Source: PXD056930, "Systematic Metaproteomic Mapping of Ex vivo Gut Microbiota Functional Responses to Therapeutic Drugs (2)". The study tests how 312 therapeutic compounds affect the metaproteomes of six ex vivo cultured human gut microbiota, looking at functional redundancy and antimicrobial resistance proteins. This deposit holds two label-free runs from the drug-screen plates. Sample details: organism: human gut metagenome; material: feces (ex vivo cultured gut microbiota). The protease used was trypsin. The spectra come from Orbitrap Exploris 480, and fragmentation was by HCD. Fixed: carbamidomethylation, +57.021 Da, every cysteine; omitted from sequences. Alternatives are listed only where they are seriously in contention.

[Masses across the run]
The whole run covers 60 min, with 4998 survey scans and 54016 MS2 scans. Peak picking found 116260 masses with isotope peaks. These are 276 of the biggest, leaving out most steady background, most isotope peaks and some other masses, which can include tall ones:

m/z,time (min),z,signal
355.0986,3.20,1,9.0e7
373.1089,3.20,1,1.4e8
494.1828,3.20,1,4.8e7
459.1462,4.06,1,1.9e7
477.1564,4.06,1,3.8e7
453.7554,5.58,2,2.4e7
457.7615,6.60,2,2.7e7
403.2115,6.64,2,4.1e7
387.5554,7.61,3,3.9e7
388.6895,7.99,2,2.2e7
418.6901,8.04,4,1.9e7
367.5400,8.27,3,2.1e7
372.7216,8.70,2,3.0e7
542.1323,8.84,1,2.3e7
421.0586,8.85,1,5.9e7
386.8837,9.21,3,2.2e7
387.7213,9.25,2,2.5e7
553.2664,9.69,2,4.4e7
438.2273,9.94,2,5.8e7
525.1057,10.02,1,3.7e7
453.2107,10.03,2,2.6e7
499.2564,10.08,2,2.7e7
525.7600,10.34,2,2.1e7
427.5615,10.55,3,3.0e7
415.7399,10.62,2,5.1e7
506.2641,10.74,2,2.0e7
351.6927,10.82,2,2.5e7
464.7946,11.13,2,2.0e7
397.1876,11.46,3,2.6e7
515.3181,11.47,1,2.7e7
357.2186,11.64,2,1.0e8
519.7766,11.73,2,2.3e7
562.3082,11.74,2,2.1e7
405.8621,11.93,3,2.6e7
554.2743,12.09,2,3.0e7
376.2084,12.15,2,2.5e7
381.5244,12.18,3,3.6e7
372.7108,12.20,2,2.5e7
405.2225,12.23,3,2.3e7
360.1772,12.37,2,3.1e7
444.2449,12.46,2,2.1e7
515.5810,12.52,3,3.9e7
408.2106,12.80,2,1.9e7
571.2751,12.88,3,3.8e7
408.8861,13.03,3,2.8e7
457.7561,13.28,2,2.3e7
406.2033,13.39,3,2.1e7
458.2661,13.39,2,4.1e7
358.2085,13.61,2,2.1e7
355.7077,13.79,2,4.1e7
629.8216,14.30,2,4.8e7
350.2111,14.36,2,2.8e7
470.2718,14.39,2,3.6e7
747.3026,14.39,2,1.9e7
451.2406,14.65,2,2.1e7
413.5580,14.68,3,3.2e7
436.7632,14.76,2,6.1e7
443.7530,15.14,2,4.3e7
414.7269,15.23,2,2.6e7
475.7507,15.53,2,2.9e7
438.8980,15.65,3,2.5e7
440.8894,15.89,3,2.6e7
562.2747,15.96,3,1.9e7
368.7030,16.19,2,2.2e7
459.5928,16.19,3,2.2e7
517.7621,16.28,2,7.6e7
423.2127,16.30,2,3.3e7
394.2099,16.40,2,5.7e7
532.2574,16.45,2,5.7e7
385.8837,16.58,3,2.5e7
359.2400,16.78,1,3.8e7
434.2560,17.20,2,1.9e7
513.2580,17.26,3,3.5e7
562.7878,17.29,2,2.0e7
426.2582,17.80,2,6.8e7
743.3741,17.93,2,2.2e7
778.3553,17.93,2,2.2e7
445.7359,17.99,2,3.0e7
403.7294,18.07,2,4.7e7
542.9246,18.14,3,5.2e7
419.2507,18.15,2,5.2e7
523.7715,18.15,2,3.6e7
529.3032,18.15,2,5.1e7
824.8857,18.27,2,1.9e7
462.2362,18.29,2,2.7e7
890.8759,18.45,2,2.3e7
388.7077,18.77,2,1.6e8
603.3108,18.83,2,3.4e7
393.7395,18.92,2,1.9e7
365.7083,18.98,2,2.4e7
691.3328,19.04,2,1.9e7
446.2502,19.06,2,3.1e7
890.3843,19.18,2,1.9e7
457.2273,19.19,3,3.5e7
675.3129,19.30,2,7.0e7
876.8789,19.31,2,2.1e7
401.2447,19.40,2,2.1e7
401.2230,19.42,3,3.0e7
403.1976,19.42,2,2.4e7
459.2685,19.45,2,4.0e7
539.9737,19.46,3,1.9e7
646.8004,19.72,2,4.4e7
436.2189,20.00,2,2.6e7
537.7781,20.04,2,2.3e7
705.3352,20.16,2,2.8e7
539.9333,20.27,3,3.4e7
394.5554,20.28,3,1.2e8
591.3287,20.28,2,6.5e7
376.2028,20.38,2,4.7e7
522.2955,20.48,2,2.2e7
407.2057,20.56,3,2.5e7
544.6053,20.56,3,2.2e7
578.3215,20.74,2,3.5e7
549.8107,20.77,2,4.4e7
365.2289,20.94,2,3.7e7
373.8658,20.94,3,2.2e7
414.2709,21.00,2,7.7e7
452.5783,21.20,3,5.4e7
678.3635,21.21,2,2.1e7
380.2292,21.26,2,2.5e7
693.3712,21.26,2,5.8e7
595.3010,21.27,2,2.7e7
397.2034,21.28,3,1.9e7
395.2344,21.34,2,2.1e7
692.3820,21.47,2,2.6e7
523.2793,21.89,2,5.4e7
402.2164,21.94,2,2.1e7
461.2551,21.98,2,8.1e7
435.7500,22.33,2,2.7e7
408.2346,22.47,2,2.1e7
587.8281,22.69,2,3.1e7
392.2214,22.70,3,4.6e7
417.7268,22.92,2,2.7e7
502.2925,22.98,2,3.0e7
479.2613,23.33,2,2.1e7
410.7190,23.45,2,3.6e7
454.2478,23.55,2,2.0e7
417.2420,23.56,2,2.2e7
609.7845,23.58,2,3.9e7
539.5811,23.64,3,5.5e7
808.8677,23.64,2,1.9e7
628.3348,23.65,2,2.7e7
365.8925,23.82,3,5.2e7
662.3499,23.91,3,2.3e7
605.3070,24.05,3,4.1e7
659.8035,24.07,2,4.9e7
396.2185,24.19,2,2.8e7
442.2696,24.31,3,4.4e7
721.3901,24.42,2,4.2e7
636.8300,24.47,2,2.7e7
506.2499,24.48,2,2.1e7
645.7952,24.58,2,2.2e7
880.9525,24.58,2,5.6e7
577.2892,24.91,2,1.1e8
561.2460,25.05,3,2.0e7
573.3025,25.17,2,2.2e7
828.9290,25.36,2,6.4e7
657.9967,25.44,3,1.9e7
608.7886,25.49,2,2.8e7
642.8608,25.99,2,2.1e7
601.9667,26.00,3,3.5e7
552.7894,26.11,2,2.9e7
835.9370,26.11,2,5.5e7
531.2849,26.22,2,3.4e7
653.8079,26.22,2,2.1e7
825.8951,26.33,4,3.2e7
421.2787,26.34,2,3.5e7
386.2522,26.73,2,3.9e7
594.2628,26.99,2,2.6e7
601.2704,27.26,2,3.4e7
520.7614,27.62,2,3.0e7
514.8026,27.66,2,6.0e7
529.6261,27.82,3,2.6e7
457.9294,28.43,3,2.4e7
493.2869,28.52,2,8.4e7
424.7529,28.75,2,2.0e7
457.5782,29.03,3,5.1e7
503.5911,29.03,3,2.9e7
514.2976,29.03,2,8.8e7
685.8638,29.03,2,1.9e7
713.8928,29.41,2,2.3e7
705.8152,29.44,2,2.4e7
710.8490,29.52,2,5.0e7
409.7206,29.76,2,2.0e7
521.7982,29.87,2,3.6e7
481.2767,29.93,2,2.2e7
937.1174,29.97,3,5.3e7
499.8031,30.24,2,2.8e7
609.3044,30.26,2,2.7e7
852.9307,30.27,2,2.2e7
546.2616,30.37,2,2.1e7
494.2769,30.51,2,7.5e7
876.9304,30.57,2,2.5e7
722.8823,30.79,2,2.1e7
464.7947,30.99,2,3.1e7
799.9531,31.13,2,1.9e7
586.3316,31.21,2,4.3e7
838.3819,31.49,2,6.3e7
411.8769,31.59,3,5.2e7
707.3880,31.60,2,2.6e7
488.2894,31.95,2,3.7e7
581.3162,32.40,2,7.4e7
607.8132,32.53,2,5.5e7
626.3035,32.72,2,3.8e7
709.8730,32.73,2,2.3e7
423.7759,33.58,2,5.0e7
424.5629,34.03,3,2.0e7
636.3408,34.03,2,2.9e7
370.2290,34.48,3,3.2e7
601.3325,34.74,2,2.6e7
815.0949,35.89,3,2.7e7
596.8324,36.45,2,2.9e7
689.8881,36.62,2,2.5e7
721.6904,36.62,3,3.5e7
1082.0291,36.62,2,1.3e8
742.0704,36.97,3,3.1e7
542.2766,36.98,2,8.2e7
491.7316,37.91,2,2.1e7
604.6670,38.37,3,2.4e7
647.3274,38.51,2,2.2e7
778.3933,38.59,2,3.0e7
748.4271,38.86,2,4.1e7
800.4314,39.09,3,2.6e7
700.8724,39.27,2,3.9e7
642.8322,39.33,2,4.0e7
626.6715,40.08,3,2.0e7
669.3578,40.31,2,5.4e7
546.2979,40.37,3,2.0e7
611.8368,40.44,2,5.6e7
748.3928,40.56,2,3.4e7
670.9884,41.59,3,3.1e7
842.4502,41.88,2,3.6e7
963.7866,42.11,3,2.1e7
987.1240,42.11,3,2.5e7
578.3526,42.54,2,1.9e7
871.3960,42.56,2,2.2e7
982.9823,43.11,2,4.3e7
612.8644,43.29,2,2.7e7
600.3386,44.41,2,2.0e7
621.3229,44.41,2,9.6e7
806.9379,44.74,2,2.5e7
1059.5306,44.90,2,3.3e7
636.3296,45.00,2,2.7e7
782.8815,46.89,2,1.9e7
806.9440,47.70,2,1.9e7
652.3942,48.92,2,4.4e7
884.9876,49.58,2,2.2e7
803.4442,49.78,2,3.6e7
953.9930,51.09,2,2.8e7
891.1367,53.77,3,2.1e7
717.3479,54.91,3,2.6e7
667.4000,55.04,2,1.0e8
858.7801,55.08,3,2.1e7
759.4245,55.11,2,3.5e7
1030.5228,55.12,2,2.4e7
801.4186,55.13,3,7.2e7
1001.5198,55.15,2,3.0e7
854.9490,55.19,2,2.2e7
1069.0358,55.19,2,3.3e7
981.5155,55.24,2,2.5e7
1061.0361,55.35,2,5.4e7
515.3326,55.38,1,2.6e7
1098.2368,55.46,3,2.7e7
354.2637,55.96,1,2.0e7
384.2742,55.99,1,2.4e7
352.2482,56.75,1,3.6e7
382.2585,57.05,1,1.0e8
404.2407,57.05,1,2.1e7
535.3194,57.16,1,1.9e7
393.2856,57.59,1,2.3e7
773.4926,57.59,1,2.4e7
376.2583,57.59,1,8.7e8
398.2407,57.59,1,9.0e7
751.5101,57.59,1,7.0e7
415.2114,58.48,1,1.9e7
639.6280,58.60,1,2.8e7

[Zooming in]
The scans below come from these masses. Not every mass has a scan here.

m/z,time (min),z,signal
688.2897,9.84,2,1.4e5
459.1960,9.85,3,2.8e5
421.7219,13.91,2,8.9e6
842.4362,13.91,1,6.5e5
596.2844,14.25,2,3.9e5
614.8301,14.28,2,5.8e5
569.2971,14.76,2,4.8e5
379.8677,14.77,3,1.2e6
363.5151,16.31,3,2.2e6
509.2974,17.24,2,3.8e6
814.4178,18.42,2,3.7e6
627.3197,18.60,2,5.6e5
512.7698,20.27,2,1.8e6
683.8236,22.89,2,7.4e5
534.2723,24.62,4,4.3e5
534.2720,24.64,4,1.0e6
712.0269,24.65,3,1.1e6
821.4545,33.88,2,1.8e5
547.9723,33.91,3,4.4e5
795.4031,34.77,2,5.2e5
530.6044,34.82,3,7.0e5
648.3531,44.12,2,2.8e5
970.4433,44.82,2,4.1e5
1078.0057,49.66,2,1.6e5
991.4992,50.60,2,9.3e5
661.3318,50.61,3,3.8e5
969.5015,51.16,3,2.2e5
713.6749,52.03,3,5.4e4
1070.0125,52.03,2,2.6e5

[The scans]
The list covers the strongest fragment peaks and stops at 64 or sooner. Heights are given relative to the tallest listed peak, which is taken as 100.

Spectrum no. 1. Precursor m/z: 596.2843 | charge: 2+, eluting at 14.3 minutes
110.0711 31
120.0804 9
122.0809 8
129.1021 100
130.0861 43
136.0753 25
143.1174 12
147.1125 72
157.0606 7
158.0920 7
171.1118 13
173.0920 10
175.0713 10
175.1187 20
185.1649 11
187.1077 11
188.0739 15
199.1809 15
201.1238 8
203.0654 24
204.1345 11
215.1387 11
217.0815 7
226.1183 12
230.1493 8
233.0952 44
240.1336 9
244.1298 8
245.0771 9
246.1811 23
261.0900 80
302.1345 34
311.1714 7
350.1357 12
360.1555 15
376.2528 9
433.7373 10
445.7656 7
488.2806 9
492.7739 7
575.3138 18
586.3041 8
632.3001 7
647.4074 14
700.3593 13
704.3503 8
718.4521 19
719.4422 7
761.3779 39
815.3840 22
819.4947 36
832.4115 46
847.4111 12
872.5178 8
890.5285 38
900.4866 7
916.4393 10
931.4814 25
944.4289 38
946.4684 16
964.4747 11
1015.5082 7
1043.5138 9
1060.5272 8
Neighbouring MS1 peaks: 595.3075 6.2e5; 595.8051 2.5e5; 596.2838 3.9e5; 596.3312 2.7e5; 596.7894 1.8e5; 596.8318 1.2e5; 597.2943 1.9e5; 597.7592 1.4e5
Shortlist:
1) MEVAGESGGGAVK | 99%
Ion assignments:
129.1021	y1-H2O
130.0861	y1-NH3
147.1125	y1
233.0952	a2
246.1811	y2
261.0900	b2
360.1555	b3
488.2806	y6
575.3138	y7
704.3503	y8
761.3779	y9
815.3840	y10-NH3
832.4115	y10
931.4814	y11
1060.5272	y12

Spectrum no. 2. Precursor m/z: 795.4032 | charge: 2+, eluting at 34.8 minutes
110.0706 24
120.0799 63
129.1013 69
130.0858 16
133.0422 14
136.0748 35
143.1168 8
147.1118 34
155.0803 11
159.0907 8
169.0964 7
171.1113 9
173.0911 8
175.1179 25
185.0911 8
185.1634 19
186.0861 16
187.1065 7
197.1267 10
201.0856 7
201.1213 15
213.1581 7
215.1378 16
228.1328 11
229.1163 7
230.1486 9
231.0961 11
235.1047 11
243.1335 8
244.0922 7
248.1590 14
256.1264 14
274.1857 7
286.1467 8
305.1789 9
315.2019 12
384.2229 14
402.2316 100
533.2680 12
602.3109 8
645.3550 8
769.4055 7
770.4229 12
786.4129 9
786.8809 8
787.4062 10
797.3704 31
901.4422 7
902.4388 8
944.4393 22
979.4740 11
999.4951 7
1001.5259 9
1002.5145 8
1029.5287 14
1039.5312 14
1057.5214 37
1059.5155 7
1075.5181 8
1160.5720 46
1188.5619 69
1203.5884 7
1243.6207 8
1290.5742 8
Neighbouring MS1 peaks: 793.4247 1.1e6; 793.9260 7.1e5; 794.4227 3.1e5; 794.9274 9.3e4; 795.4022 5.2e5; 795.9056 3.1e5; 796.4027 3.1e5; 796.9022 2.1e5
Shortlist:
1) REPVAEDFLMPGTK | 99%
Ion assignments:
120.0799	immonium F
129.1013	y1-H2O
130.0858	y1-NH3
143.1168	VA-CO internal
147.1118	y1
155.0803	PG internal
171.1113	VA internal
173.0911	AE-CO internal
197.1267	PV internal
201.0856	AE internal
230.1486	y2-H2O
248.1590	y2
256.1264	PGT internal
286.1467	b2
305.1789	y3
384.2229	y4-H2O
402.2316	y4
533.2680	y5
786.8809	p-NH3^2
797.3704	b7
944.4393	b8
1029.5287	a9
1057.5214	b9
1160.5720	a10
1188.5619	b10

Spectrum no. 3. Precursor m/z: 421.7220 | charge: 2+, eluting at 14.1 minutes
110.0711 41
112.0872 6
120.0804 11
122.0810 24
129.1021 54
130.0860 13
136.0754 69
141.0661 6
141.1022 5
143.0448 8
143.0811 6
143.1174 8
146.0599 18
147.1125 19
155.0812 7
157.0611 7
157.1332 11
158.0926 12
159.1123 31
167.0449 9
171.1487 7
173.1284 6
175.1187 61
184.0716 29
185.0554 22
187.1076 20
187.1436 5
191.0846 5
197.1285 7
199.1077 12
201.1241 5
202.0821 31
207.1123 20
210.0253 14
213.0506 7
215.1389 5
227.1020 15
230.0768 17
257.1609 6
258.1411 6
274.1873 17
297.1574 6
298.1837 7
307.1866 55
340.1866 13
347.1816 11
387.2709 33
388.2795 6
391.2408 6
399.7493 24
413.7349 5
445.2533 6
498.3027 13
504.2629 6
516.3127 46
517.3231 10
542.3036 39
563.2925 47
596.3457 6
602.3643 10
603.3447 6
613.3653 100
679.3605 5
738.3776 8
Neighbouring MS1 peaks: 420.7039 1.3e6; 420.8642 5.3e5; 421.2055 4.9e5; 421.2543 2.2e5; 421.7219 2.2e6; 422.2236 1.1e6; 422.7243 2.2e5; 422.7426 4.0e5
Shortlist:
1) NDPELVR | 99%
Ion assignments:
112.0872	immonium R-NH3
158.0926	y1-NH3
175.1187	y1
202.0821	a2
213.0506	b2-NH3
230.0768	b2
257.1609	y2-NH3
274.1873	y2
298.1837	y5-H2O^2
307.1866	y5^2
340.1866	PEL internal
387.2709	y3
498.3027	y4-H2O
516.3127	y4
613.3653	y5

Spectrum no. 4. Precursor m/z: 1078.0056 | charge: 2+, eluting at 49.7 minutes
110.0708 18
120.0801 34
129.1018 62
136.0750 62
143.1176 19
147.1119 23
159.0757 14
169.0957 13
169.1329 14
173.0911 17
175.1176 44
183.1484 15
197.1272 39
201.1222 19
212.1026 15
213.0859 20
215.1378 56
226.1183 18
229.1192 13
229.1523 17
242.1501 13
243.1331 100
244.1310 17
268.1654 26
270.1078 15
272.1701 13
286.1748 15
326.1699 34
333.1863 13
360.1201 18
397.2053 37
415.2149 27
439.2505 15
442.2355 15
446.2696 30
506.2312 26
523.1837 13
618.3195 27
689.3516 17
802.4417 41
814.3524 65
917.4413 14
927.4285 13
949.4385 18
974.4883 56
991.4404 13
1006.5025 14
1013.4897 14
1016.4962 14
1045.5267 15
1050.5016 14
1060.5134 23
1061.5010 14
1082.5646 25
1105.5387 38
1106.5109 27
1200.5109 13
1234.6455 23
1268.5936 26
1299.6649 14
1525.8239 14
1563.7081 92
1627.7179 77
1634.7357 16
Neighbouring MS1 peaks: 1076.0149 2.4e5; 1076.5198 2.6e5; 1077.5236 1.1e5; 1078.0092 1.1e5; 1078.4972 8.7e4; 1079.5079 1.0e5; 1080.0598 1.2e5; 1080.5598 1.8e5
Shortlist:
1) IEITAPDM[Oxidation]YMGDLAGDLASR | 99%
Ion assignments:
136.0750	immonium Y
159.0757	AS internal
169.0957	AP internal
173.0911	TA internal
175.1176	y1
201.1222	DL-CO internal
213.0859	PD internal
215.1378	a2
229.1192	DL internal
242.1501	LAG internal
243.1331	b2
268.1654	ITA-H2O internal
286.1748	ITA internal
333.1863	y3
360.1201	PDM[Oxidation] internal
415.2149	EITA internal
439.2505	b4-H2O
446.2696	y4
523.1837	PDM[Oxidation]Y internal
618.3195	y6
689.3516	y7
802.4417	y8
814.3524	y15^2
974.4883	y10
1050.5016	b9
1105.5387	y11
1268.5936	y12
1563.7081	y15-CH4SO
1627.7179	y15
1634.7357	y16-CH4SO

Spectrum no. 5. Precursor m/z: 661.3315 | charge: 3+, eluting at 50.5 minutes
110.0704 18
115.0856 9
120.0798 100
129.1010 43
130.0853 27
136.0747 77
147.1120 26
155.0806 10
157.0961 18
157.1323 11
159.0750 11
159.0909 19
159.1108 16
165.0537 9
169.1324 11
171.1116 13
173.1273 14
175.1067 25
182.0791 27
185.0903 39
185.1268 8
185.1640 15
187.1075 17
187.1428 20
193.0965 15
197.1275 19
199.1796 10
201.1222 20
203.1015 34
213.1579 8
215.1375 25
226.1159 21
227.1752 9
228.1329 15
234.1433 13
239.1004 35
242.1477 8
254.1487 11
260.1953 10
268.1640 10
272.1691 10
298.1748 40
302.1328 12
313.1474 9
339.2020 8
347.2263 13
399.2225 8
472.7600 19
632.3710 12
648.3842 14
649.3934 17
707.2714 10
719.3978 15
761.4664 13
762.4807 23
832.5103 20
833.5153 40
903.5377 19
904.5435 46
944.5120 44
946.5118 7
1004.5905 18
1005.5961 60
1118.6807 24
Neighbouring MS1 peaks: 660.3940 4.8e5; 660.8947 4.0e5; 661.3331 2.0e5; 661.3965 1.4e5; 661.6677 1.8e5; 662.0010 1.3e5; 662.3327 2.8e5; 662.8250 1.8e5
Shortlist:
1) VQDGCFFALPQSPQLFK | 90%
Ion assignments:
120.0798	immonium F
129.1010	y1-H2O
130.0853	y1-NH3
147.1120	y1
228.1329	b2
268.1640	y4^2
313.1474	PQS internal
339.2020	LPQ internal
472.7600	y8^2
632.3710	y5
707.2714	b6
719.3978	y6
944.5120	y8

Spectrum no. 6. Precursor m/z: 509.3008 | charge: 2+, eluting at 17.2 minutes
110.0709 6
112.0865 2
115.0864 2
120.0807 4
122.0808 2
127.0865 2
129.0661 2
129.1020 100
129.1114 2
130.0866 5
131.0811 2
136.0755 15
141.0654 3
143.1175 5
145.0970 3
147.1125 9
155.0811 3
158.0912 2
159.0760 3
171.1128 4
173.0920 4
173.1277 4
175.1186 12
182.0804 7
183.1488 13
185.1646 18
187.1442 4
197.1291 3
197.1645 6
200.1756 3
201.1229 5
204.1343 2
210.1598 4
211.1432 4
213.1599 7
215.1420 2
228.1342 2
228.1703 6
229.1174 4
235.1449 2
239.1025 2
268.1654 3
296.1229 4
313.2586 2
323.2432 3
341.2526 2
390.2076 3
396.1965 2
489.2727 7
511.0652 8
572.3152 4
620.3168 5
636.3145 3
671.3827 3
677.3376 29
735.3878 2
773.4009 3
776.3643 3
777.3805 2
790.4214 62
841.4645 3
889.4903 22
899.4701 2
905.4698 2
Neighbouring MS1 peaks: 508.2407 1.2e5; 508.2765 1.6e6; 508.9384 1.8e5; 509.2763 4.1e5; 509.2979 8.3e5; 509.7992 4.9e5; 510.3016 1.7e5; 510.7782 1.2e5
Shortlist:
1) KVLGMVTNR | 90%
Ion assignments:
112.0865	immonium R-NH3
129.1114	immonium R
158.0912	y1-NH3
175.1186	y1
200.1756	a2
210.1598	b2-H2O
211.1432	b2-NH3
228.1703	b2
313.2586	a3
323.2432	b3-H2O
341.2526	b3
390.2076	y3
489.2727	y4
620.3168	y5
677.3376	y6
773.4009	y7-NH3
790.4214	y7
889.4903	y8

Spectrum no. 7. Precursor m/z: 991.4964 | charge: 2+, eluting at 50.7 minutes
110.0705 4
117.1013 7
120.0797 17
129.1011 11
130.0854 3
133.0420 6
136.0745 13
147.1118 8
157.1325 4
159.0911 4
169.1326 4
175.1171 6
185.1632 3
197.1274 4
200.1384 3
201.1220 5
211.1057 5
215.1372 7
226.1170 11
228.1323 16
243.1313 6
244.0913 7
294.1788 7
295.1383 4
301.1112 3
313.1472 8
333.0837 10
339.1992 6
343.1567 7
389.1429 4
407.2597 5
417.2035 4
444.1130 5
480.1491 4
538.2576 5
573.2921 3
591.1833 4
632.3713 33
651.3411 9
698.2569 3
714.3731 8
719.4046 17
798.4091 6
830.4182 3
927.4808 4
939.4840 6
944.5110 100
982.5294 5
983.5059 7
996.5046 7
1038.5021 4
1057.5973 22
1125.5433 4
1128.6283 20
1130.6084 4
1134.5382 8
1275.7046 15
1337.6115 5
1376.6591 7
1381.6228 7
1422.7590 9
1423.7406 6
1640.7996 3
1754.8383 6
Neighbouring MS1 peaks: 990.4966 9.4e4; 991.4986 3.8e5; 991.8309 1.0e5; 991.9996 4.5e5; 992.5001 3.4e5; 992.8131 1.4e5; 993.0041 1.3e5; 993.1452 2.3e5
The same neutral mass as scan 5, at another charge and at about the same time. The peaks in common include scan 5's b2, y1, y5, y6 and y8.
Shortlist:
1) VQDGCFFALPQSPQLFK | 99%
Ion assignments:
120.0797	immonium F
129.1011	y1-H2O
130.0854	y1-NH3
133.0420	immonium C(cam)
147.1118	y1
200.1384	a2
211.1057	b2-NH3
226.1170	PQ internal
228.1323	b2
244.0913	QD internal
294.1788	y2
295.1383	PQS-H2O internal
301.1112	QDG internal
313.1472	PQS internal
333.0837	DGC internal
339.1992	LPQ internal
343.1567	b3
407.2597	y3
480.1491	DGCF internal
538.2576	PQSPQ internal
632.3713	y5
651.3411	PQSPQL internal
719.4046	y6
927.4808	y8-NH3
944.5110	y8
1057.5973	y9
1128.6283	y10
1275.7046	y11
1422.7590	y12
1754.8383	y15

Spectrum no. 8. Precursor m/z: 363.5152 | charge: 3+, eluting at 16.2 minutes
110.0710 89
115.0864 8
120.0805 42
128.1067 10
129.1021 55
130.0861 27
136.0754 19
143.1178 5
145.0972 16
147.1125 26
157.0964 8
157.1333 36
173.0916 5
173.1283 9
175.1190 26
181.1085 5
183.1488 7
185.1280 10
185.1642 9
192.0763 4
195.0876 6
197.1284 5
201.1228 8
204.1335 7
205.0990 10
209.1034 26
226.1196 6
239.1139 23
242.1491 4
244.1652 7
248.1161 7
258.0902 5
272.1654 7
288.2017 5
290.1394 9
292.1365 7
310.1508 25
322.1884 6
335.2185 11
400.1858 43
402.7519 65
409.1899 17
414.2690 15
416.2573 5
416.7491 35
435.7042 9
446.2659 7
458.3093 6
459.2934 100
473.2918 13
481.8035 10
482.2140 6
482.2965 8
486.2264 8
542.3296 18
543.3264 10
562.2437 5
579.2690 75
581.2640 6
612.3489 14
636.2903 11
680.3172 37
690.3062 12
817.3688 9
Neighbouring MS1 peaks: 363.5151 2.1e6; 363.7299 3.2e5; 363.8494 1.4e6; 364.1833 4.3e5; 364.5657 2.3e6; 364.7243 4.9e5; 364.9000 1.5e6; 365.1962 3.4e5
Shortlist:
1) VTAHTPCFR | 99%
Ion assignments:
110.0710	immonium H
120.0805	immonium F
173.1283	a2
175.1190	y1
201.1228	b2
244.1652	a3
272.1654	b3
290.1394	y4^2
310.1508	TAH internal
322.1884	y2
400.1858	y6-H2O^2
409.1899	y6^2
435.7042	y7-H2O^2
482.2140	y3
486.2264	y8-H2O^2
562.2437	y4-NH3
579.2690	y4
680.3172	y5
817.3688	y6

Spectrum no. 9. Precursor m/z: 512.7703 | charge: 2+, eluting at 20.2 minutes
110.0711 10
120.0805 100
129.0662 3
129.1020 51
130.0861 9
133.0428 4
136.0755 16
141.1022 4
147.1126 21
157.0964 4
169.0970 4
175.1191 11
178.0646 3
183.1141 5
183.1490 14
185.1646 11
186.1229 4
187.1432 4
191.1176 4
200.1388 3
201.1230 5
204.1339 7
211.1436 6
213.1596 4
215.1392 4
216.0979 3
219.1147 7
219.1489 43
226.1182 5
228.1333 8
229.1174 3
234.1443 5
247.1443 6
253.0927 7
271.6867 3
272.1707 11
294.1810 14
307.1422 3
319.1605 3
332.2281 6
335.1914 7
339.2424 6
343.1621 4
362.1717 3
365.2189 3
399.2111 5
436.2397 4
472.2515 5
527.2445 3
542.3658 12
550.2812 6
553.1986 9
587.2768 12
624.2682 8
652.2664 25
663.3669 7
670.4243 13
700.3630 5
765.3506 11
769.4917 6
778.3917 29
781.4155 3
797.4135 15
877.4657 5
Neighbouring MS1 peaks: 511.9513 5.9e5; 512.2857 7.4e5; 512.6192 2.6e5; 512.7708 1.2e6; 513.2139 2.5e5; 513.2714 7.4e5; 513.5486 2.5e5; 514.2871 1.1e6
Shortlist:
1) FVDLNTTSK | 99%
Ion assignments:
120.0805	immonium F
129.1020	y1-H2O
130.0861	y1-NH3
147.1126	y1
219.1489	a2
234.1443	y2
247.1443	b2
335.1914	y3
343.1621	DLN internal
362.1717	b3
436.2397	y4
550.2812	y5
663.3669	y6
778.3917	y7
877.4657	y8
Probably mixed in: DHGEGGVIVGAPLKGK, charge 3, m/z 511.95; its peaks: y2 204.1339, b2 253.0927, y3 332.2281, y5 542.3658, b6 553.1986, b7 652.2664, y7 670.4243, b8 765.3506, y8 769.4917

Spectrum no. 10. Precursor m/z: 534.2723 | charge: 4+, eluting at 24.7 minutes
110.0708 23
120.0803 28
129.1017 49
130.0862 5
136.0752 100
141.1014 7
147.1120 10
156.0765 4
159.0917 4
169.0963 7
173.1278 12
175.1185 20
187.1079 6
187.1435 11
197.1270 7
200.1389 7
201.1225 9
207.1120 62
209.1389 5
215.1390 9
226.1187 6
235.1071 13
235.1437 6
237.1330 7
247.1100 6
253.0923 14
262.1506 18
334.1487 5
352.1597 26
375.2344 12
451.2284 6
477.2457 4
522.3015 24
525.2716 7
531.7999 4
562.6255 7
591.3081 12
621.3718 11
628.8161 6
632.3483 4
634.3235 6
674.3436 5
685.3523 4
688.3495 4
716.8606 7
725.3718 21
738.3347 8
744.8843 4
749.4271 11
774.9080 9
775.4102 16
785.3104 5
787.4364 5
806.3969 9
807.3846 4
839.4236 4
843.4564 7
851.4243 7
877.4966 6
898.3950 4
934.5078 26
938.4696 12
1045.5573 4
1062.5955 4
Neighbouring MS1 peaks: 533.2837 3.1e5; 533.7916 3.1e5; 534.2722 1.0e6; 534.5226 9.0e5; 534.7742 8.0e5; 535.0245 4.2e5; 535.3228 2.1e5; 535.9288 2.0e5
Shortlist:
1) AYVDHVGESNKGQQVFLSR | 99%
Ion assignments:
110.0708	immonium H
120.0803	immonium F
136.0752	immonium Y
173.1278	LS-CO internal
175.1185	y1
201.1225	LS internal
207.1120	a2
209.1389	HV-CO internal
235.1071	b2
237.1330	HV internal
253.0923	DH internal
262.1506	y2
352.1597	VDH internal
375.2344	y3
451.2284	VDHV internal
522.3015	y4
531.7999	y9^2
562.6255	y15^3
621.3718	y5
632.3483	y11^2
688.3495	y18^3
716.8606	y13-NH3^2
725.3718	y13^2
749.4271	y6
774.9080	y14^2
775.4102	y14^2 13C
877.4966	y7
934.5078	y8
1062.5955	y9

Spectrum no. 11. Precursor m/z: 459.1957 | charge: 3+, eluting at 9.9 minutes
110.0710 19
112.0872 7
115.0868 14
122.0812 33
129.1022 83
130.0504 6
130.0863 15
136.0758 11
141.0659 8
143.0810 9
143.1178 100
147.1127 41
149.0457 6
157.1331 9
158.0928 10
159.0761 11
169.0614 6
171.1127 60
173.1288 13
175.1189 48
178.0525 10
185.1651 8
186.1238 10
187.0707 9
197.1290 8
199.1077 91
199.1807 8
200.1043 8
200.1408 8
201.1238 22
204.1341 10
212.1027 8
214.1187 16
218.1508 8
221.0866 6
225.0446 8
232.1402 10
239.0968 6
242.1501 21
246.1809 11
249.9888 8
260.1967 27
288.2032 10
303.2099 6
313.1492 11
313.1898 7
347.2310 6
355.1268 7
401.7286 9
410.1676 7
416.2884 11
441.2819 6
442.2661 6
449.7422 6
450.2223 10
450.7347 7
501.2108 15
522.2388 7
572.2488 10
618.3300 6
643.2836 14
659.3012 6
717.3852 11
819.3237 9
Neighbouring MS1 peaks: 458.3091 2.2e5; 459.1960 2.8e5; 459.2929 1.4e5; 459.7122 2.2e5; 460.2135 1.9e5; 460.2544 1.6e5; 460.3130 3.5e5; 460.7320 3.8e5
Shortlist:
1) EGADAICHGCTGK | 90%
Ion assignments:
110.0710	immonium H
129.1022	y1-H2O
130.0863	y1-NH3
147.1127	y1
159.0761	a2
169.0614	b2-H2O
186.1238	y2-H2O
187.0707	b2
204.1341	y2
355.1268	b4-H2O
410.1676	y7^2
522.2388	y5
659.3012	y6
819.3237	y7

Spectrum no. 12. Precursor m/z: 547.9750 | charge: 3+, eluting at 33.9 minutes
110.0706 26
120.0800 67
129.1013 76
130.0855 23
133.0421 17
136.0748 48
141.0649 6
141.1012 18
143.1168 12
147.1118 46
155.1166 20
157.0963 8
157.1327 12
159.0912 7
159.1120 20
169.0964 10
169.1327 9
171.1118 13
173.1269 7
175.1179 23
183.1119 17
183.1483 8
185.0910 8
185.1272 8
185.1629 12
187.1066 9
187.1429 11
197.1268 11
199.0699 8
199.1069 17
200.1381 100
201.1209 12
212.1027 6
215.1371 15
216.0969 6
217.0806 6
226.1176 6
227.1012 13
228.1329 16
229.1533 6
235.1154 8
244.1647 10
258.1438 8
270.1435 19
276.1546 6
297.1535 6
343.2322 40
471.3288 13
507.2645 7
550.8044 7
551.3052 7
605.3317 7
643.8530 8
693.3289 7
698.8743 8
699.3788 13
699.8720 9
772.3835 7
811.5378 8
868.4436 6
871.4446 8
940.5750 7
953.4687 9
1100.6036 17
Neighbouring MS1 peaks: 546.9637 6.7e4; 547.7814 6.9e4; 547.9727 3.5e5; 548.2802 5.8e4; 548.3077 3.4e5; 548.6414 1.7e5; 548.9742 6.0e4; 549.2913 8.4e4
Shortlist:
1) NIQSVCENLLKPVK | 90%
Ion assignments:
129.1013	y1-H2O
130.0855	y1-NH3
133.0421	immonium C(cam)
147.1118	y1
200.1381	a2
228.1329	b2
229.1533	y2-NH3
343.2322	y3
471.3288	y4
550.8044	y9^2
551.3052	y9^2 13C
643.8530	y11^2
698.8743	b12^2
699.3788	y12-NH3^2
811.5378	y7
940.5750	y8
1100.6036	y9

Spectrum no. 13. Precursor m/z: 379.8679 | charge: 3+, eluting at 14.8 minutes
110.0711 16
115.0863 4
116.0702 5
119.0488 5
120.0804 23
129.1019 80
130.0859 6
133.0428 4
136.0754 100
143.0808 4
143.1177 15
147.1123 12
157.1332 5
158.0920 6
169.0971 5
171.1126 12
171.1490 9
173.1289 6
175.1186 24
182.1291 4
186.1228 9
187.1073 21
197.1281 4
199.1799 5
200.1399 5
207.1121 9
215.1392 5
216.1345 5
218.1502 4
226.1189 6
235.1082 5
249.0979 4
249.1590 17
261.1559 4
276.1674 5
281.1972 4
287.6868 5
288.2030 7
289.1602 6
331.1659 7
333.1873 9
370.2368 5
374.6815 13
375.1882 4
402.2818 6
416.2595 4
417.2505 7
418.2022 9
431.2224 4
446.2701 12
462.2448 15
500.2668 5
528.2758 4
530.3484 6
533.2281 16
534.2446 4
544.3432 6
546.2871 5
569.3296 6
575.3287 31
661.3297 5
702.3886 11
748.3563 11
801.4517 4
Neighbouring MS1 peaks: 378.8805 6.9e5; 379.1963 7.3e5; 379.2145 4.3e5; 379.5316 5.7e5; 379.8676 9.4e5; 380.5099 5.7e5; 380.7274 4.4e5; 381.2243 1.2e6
Shortlist:
1) YILSKDEGGR | 99%
Ion assignments:
136.0754	immonium Y
158.0920	y1-NH3
175.1186	y1
249.1590	a2
289.1602	y3
331.1659	y6^2
374.6815	y7^2
418.2022	y4
431.2224	y8^2
533.2281	y5
661.3297	y6
702.3886	b6-H2O
748.3563	y7

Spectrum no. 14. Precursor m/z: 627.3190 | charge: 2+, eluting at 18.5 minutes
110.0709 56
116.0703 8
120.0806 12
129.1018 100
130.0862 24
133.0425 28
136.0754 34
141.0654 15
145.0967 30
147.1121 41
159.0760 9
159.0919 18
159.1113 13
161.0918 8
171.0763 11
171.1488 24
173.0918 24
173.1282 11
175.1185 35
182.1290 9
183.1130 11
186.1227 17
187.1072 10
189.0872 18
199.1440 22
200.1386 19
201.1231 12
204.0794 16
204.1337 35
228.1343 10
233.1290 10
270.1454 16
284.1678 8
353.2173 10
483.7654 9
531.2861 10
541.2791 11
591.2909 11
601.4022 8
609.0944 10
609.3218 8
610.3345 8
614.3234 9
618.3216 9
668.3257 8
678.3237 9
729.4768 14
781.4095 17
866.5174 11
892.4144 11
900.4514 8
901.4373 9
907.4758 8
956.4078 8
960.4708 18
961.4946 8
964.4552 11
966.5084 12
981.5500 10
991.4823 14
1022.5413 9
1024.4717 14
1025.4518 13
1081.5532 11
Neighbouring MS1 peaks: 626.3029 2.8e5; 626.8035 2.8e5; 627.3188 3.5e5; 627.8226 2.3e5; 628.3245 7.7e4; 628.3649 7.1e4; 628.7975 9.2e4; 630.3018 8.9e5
Shortlist:
1) TADGKLDSYVGK | 99%
Ion assignments:
129.1018	y1-H2O
130.0862	y1-NH3
136.0754	immonium Y
145.0967	a2
147.1121	y1
173.0918	b2
186.1227	y2-H2O
187.1072	y2-NH3
204.1337	y2
483.7654	y9^2
541.2791	y10^2
618.3216	p-H2O^2
668.3257	y6
781.4095	y7
1081.5532	y10

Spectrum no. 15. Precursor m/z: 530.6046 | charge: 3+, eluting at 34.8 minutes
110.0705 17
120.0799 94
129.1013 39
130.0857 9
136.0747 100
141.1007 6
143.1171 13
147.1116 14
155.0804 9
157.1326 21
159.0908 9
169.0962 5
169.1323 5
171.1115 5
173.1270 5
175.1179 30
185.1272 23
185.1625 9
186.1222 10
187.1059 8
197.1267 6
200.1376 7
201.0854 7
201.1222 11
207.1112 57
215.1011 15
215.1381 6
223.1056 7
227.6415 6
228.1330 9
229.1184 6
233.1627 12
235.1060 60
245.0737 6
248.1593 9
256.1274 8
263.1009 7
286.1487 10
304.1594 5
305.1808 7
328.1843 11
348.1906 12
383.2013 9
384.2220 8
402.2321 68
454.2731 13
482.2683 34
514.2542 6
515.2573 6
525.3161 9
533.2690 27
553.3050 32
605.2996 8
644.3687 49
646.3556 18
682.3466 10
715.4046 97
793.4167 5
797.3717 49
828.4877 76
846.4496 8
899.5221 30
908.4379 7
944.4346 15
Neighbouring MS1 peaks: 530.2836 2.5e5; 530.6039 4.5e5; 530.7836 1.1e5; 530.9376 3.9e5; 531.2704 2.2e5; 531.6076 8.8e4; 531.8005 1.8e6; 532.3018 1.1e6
The same neutral mass as scan 2, in a different charge state and at about the same time. Shared peaks include that scan's b2, b7, b8, y1, y2, y3, y4 and y5.
Shortlist:
1) REPVAEDFLMPGTK | 99%
Ion assignments:
120.0799	immonium F
129.1013	y1-H2O
130.0857	y1-NH3
147.1116	y1
248.1593	y2
256.1274	PGT internal
286.1487	b2
305.1808	y3
383.2013	b3
384.2220	y4-H2O
402.2321	y4
454.2731	a4
482.2683	b4
515.2573	y5-H2O
533.2690	y5
553.3050	b5
646.3556	y6
682.3466	b6
793.4167	y7
797.3717	b7
908.4379	y8
944.4346	b8

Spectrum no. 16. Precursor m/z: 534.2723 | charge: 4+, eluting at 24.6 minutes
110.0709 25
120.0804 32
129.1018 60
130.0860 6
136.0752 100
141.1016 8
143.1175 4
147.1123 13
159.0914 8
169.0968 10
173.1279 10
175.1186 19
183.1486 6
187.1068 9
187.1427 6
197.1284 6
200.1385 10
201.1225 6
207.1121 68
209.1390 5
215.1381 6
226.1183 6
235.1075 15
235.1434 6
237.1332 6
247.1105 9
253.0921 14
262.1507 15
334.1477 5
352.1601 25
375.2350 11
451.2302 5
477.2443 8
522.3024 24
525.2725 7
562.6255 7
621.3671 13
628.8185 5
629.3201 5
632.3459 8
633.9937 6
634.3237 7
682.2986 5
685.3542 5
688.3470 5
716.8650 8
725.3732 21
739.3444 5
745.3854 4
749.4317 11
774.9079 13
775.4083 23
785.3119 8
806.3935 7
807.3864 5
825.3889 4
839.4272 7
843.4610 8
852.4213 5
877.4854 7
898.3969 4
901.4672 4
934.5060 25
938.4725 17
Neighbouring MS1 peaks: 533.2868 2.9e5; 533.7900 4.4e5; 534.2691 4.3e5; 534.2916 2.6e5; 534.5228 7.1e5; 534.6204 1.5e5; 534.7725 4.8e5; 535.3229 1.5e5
The same precursor as scan 10 and at about the same time. Shared peaks include scan 10's y6, y7, y8, y11^2, y13^2, y14^2, y15^3 and y18^3.
Shortlist:
1) AYVDHVGESNKGQQVFLSR | 99%
Ion assignments:
110.0709	immonium H
120.0804	immonium F
136.0752	immonium Y
173.1279	LS-CO internal
175.1186	y1
201.1225	LS internal
207.1121	a2
209.1390	HV-CO internal
235.1075	b2
237.1332	HV internal
253.0921	DH internal
262.1507	y2
352.1601	VDH internal
375.2350	y3
451.2302	VDHV internal
522.3024	y4
562.6255	y15^3
621.3671	y5
632.3459	y11^2
633.9937	y17^3
634.3237	y17^3 13C
688.3470	y18^3
716.8650	y13-NH3^2
725.3732	y13^2
749.4317	y6
774.9079	y14^2
775.4083	y14^2 13C
877.4854	y7
934.5060	y8

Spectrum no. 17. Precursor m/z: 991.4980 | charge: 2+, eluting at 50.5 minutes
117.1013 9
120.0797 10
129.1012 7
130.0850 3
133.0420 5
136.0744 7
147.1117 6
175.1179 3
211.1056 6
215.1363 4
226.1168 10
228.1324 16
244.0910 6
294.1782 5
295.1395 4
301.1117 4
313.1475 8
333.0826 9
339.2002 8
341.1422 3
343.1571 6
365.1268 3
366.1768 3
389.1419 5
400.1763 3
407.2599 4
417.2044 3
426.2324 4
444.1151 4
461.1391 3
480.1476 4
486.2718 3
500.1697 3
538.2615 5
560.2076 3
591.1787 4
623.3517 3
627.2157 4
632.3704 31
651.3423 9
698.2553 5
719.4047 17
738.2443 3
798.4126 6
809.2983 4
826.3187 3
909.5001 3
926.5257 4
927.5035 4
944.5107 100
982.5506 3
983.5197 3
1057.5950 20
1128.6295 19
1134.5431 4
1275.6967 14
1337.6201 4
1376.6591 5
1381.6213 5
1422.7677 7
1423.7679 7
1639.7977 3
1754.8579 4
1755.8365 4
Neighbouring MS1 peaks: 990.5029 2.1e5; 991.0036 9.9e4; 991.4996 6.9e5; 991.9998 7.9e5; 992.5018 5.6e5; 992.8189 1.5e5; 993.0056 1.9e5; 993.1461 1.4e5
Same precursor as scan 7 and at about the same time. The peaks in common include scan 7's y5, y6, y8, y9, y10, y11, y12 and y15.
Shortlist:
1) VQDGCFFALPQSPQLFK | 99%
Ion assignments:
120.0797	immonium F
129.1012	y1-H2O
130.0850	y1-NH3
133.0420	immonium C(cam)
147.1117	y1
211.1056	b2-NH3
226.1168	PQ internal
228.1324	b2
244.0910	QD internal
294.1782	y2
295.1395	FF internal
301.1117	QDG internal
313.1475	PQS internal
333.0826	DGC internal
339.2002	LPQ internal
343.1571	b3
365.1268	GCF internal
366.1768	FFA internal
400.1763	b4
407.2599	y3
426.2324	LPQS internal
461.1391	QDGC internal
480.1476	DGCF internal
560.2076	b5
632.3704	y5
651.3423	PQSPQL internal
719.4047	y6
944.5107	y8
1057.5950	y9
1128.6295	y10
1275.6967	y11
1422.7677	y12
1423.7679	y12 13C
1639.7977	y14
1754.8579	y15

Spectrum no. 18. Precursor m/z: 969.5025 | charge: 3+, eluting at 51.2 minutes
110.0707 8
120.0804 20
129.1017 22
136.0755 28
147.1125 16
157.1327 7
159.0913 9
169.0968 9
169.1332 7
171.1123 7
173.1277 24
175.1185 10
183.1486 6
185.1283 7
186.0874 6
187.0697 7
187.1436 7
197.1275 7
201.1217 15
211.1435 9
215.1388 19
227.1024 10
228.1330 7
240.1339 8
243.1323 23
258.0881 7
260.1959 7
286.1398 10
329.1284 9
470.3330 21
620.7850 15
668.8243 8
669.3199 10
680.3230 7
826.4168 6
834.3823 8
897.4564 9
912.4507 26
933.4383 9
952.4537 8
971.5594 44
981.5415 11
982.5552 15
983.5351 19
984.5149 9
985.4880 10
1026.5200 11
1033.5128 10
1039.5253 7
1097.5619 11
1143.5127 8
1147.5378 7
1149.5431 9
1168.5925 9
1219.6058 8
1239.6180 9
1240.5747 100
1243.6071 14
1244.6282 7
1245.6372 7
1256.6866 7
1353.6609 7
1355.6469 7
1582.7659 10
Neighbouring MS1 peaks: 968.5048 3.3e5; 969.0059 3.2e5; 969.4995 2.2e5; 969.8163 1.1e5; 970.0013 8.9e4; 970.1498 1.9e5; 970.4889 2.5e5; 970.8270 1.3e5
Shortlist: unknown

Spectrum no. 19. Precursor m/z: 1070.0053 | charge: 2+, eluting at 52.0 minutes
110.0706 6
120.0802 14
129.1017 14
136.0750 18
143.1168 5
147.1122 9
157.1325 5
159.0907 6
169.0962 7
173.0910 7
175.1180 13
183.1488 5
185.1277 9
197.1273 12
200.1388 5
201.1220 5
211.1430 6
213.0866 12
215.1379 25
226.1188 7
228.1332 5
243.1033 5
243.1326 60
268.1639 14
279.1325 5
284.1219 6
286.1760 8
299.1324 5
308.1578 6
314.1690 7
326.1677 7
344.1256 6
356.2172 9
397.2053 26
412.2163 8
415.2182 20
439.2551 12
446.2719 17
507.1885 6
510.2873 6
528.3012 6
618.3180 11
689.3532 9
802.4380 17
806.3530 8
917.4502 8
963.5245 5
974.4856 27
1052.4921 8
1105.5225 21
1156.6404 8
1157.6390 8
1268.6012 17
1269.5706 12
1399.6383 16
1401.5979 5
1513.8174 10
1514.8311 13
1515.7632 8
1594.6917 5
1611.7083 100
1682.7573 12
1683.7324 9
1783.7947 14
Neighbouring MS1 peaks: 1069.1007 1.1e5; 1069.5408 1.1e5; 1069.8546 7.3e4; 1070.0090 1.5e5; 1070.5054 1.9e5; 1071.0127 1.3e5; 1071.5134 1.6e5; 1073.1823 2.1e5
Compared with scan 4, this peptide measures about 16.00 Da lighter. Recurring here: that scan's y1, y4, y6, y7, y8, y10, y11 and y12. Shifted by that mass, divided by the ion's charge: scan 4's y15 to 1611.7083, y15^2 to 806.3530.
Shortlist:
1) IEITAPDMYMGDLAGDLASR | 99%
Ion assignments:
136.0750	immonium Y
157.1325	LA-CO internal
169.0962	AP internal
173.0910	TA internal
175.1180	y1
185.1277	LA internal
213.0866	PD internal
215.1379	a2
243.1326	b2
268.1639	ITA-H2O internal
284.1219	APD internal
286.1760	ITA internal
344.1256	PDM internal
356.2172	b3
415.2182	EITA internal
439.2551	b4-H2O
446.2719	y4
507.1885	PDMY internal
510.2873	b5-H2O
528.3012	b5
618.3180	y6
689.3532	y7
802.4380	y8
806.3530	y15^2
974.4856	y10
1105.5225	y11
1268.6012	y12
1399.6383	y13
1594.6917	y15-NH3
1611.7083	y15
1682.7573	y16
1783.7947	y17

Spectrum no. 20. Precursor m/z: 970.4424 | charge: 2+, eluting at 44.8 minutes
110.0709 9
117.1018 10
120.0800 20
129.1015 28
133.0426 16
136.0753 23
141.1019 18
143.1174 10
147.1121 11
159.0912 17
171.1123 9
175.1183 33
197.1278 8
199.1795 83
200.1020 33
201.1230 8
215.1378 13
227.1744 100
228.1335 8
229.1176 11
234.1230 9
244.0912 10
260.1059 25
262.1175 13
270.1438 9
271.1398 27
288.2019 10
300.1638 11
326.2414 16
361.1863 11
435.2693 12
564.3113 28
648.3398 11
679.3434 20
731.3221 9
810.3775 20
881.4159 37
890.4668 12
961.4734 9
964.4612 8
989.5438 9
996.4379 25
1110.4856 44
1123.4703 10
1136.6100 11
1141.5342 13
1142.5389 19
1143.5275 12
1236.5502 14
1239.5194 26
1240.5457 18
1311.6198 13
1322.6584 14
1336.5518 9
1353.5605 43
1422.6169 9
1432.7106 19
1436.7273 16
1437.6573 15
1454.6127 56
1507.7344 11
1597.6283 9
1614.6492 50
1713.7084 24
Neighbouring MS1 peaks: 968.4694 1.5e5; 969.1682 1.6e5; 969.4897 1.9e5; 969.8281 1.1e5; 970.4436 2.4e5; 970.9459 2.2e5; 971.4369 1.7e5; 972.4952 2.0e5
Shortlist:
1) LIVCTNENDAMDEFLR | 99%
Ion assignments:
120.0800	immonium F
133.0426	immonium C(cam)
175.1183	y1
199.1795	a2
227.1744	b2
244.0912	NE internal
260.1059	VC internal
288.2019	y2
326.2414	b3
435.2693	y3
564.3113	y4
679.3434	y5
810.3775	y6
881.4159	y7
996.4379	y8
1110.4856	y9
1239.5194	y10
1336.5518	y11-NH3
1353.5605	y11
1454.6127	y12
1597.6283	y13-NH3
1614.6492	y13
1713.7084	y14
Probably mixed in: AQAYANGEFVELTEASLK, charge 2, m/z 970.98; its peaks: y1 147.1121, b2 200.1020, b3 271.1398, y9 989.5438, y10 1136.6100, y13 1436.7273

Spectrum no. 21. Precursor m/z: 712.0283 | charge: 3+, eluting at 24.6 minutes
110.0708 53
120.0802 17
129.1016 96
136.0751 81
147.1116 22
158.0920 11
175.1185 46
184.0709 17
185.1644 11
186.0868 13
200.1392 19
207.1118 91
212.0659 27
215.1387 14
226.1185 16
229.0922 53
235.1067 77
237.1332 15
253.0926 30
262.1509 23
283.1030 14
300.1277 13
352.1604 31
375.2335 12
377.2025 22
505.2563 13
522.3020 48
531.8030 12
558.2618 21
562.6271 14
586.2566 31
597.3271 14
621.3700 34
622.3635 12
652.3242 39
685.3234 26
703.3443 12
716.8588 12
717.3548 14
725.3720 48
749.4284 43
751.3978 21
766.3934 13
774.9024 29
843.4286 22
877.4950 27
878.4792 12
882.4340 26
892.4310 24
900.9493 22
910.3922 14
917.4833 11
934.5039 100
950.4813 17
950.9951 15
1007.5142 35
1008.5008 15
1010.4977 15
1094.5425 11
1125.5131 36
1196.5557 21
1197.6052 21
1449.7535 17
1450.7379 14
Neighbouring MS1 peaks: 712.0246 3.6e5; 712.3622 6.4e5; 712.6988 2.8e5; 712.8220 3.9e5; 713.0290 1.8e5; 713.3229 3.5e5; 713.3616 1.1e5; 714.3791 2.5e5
The same neutral mass as scan 10, at another charge and at about the same time. Shared peaks include scan 10's y4, y5, y6, y7, y8, y9^2, y13^2 and y14^2.
Shortlist:
1) AYVDHVGESNKGQQVFLSR | 99%
Ion assignments:
110.0708	immonium H
120.0802	immonium F
136.0751	immonium Y
158.0920	y1-NH3
175.1185	y1
186.0868	GQ internal
207.1118	a2
235.1067	b2
237.1332	HV internal
253.0926	DH internal
262.1509	y2
352.1604	VDH internal
375.2335	y3
522.3020	y4
531.8030	y9^2
558.2618	a5
586.2566	b5
621.3700	y5
685.3234	b6
716.8588	y13-NH3^2
717.3548	y13-NH3^2 13C
725.3720	y13^2
749.4284	y6
766.3934	y14-NH3^2
774.9024	y14^2
843.4286	y15^2
877.4950	y7
892.4310	y16-NH3^2
900.9493	y16^2
917.4833	y8-NH3
934.5039	y8
950.4813	y17^2
1449.7535	y13

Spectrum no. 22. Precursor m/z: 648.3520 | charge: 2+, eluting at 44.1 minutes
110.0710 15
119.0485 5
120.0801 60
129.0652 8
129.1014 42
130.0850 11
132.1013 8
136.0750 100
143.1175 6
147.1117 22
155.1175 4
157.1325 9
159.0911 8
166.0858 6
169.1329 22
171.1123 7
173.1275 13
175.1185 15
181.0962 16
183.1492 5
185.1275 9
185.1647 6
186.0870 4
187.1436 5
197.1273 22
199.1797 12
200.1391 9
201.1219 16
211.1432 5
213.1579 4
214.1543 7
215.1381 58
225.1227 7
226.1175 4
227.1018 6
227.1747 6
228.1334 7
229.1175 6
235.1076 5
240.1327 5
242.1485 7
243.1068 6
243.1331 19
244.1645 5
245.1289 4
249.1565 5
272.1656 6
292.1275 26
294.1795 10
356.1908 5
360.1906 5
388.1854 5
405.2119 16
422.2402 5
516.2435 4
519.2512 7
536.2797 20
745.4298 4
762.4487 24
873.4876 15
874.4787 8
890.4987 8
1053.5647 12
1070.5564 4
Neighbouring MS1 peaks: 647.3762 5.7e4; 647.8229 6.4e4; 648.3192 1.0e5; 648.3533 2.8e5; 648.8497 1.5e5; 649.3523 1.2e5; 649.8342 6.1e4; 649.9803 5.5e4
Shortlist:
1) EIYQLINQFK | 99%
Ion assignments:
120.0801	immonium F
129.1014	y1-H2O
130.0850	y1-NH3
136.0750	immonium Y
147.1117	y1
199.1797	LI-CO internal
200.1391	IN-CO internal
214.1543	QL-CO internal
215.1381	a2
225.1227	b2-H2O
227.1747	LI internal
228.1334	IN internal
242.1485	QL internal
243.1068	NQ internal
243.1331	b2
292.1275	YQ internal
294.1795	y2
356.1908	INQ internal
388.1854	b3-H2O
405.2119	y3-NH3
422.2402	y3
516.2435	b4-H2O
519.2512	y4-NH3
536.2797	y4
745.4298	y6-NH3
762.4487	y6
873.4876	y7-NH3
890.4987	y7
1053.5647	y8

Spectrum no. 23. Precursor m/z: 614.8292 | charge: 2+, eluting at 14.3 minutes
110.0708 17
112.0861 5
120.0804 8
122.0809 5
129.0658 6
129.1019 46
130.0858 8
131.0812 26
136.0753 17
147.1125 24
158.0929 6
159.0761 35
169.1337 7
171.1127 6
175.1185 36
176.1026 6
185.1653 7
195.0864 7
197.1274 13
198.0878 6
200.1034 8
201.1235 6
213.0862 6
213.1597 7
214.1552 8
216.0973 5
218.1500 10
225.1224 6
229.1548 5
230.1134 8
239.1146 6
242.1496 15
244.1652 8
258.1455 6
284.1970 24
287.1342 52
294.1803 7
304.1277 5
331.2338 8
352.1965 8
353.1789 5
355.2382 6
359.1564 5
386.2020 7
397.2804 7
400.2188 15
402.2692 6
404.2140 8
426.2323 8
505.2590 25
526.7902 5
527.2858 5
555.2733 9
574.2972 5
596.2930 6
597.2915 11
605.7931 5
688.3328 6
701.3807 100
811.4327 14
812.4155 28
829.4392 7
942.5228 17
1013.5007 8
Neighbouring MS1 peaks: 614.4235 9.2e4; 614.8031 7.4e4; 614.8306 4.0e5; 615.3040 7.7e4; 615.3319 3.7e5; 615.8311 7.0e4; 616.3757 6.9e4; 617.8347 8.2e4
Shortlist:
1) SAQLQPVTQEK | 99%
Ion assignments:
129.1019	y1-H2O
130.0858	y1-NH3
131.0812	a2
147.1125	y1
159.0761	b2
169.1337	PV-CO internal
197.1274	PV internal
200.1034	AQ internal
201.1235	VT internal
214.1552	QL-CO internal
230.1134	TQ internal
242.1496	QL internal
258.1455	y2-H2O
287.1342	b3
359.1564	TQE internal
386.2020	y3-H2O
400.2188	b4
404.2140	y3
426.2323	QPVT internal
505.2590	y4
526.7902	y9-H2O^2
527.2858	y9-NH3^2
555.2733	PVTQE internal
701.3807	y6
811.4327	y7-H2O
812.4155	y7-NH3
829.4392	y7
942.5228	y8

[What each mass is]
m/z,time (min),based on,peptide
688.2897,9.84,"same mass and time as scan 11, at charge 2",EGADAICHGCTGK
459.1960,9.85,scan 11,EGADAICHGCTGK
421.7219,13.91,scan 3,NDPELVR
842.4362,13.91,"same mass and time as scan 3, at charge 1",NDPELVR
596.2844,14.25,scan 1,MEVAGESGGGAVK
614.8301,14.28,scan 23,SAQLQPVTQEK
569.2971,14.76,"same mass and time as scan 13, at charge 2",YILSKDEGGR
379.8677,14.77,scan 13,YILSKDEGGR
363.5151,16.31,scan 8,VTAHTPCFR
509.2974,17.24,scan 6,KVLGMVTNR
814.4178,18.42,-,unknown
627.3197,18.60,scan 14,TADGKLDSYVGK
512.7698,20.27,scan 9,FVDLNTTSK
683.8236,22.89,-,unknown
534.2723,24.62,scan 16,AYVDHVGESNKGQQVFLSR
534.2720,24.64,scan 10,AYVDHVGESNKGQQVFLSR
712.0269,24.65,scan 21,AYVDHVGESNKGQQVFLSR
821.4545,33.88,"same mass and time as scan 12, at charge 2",NIQSVCENLLKPVK
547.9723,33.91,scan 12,NIQSVCENLLKPVK
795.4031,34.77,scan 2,REPVAEDFLMPGTK
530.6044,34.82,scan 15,REPVAEDFLMPGTK
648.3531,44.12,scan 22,EIYQLINQFK
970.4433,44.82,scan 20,LIVCTNENDAMDEFLR
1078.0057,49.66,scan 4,IEITAPDM[Oxidation]YMGDLAGDLASR
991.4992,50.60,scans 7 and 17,VQDGCFFALPQSPQLFK
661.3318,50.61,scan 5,VQDGCFFALPQSPQLFK
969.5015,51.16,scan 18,unknown
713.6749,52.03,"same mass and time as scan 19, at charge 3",IEITAPDMYMGDLAGDLASR
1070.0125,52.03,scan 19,IEITAPDMYMGDLAGDLASR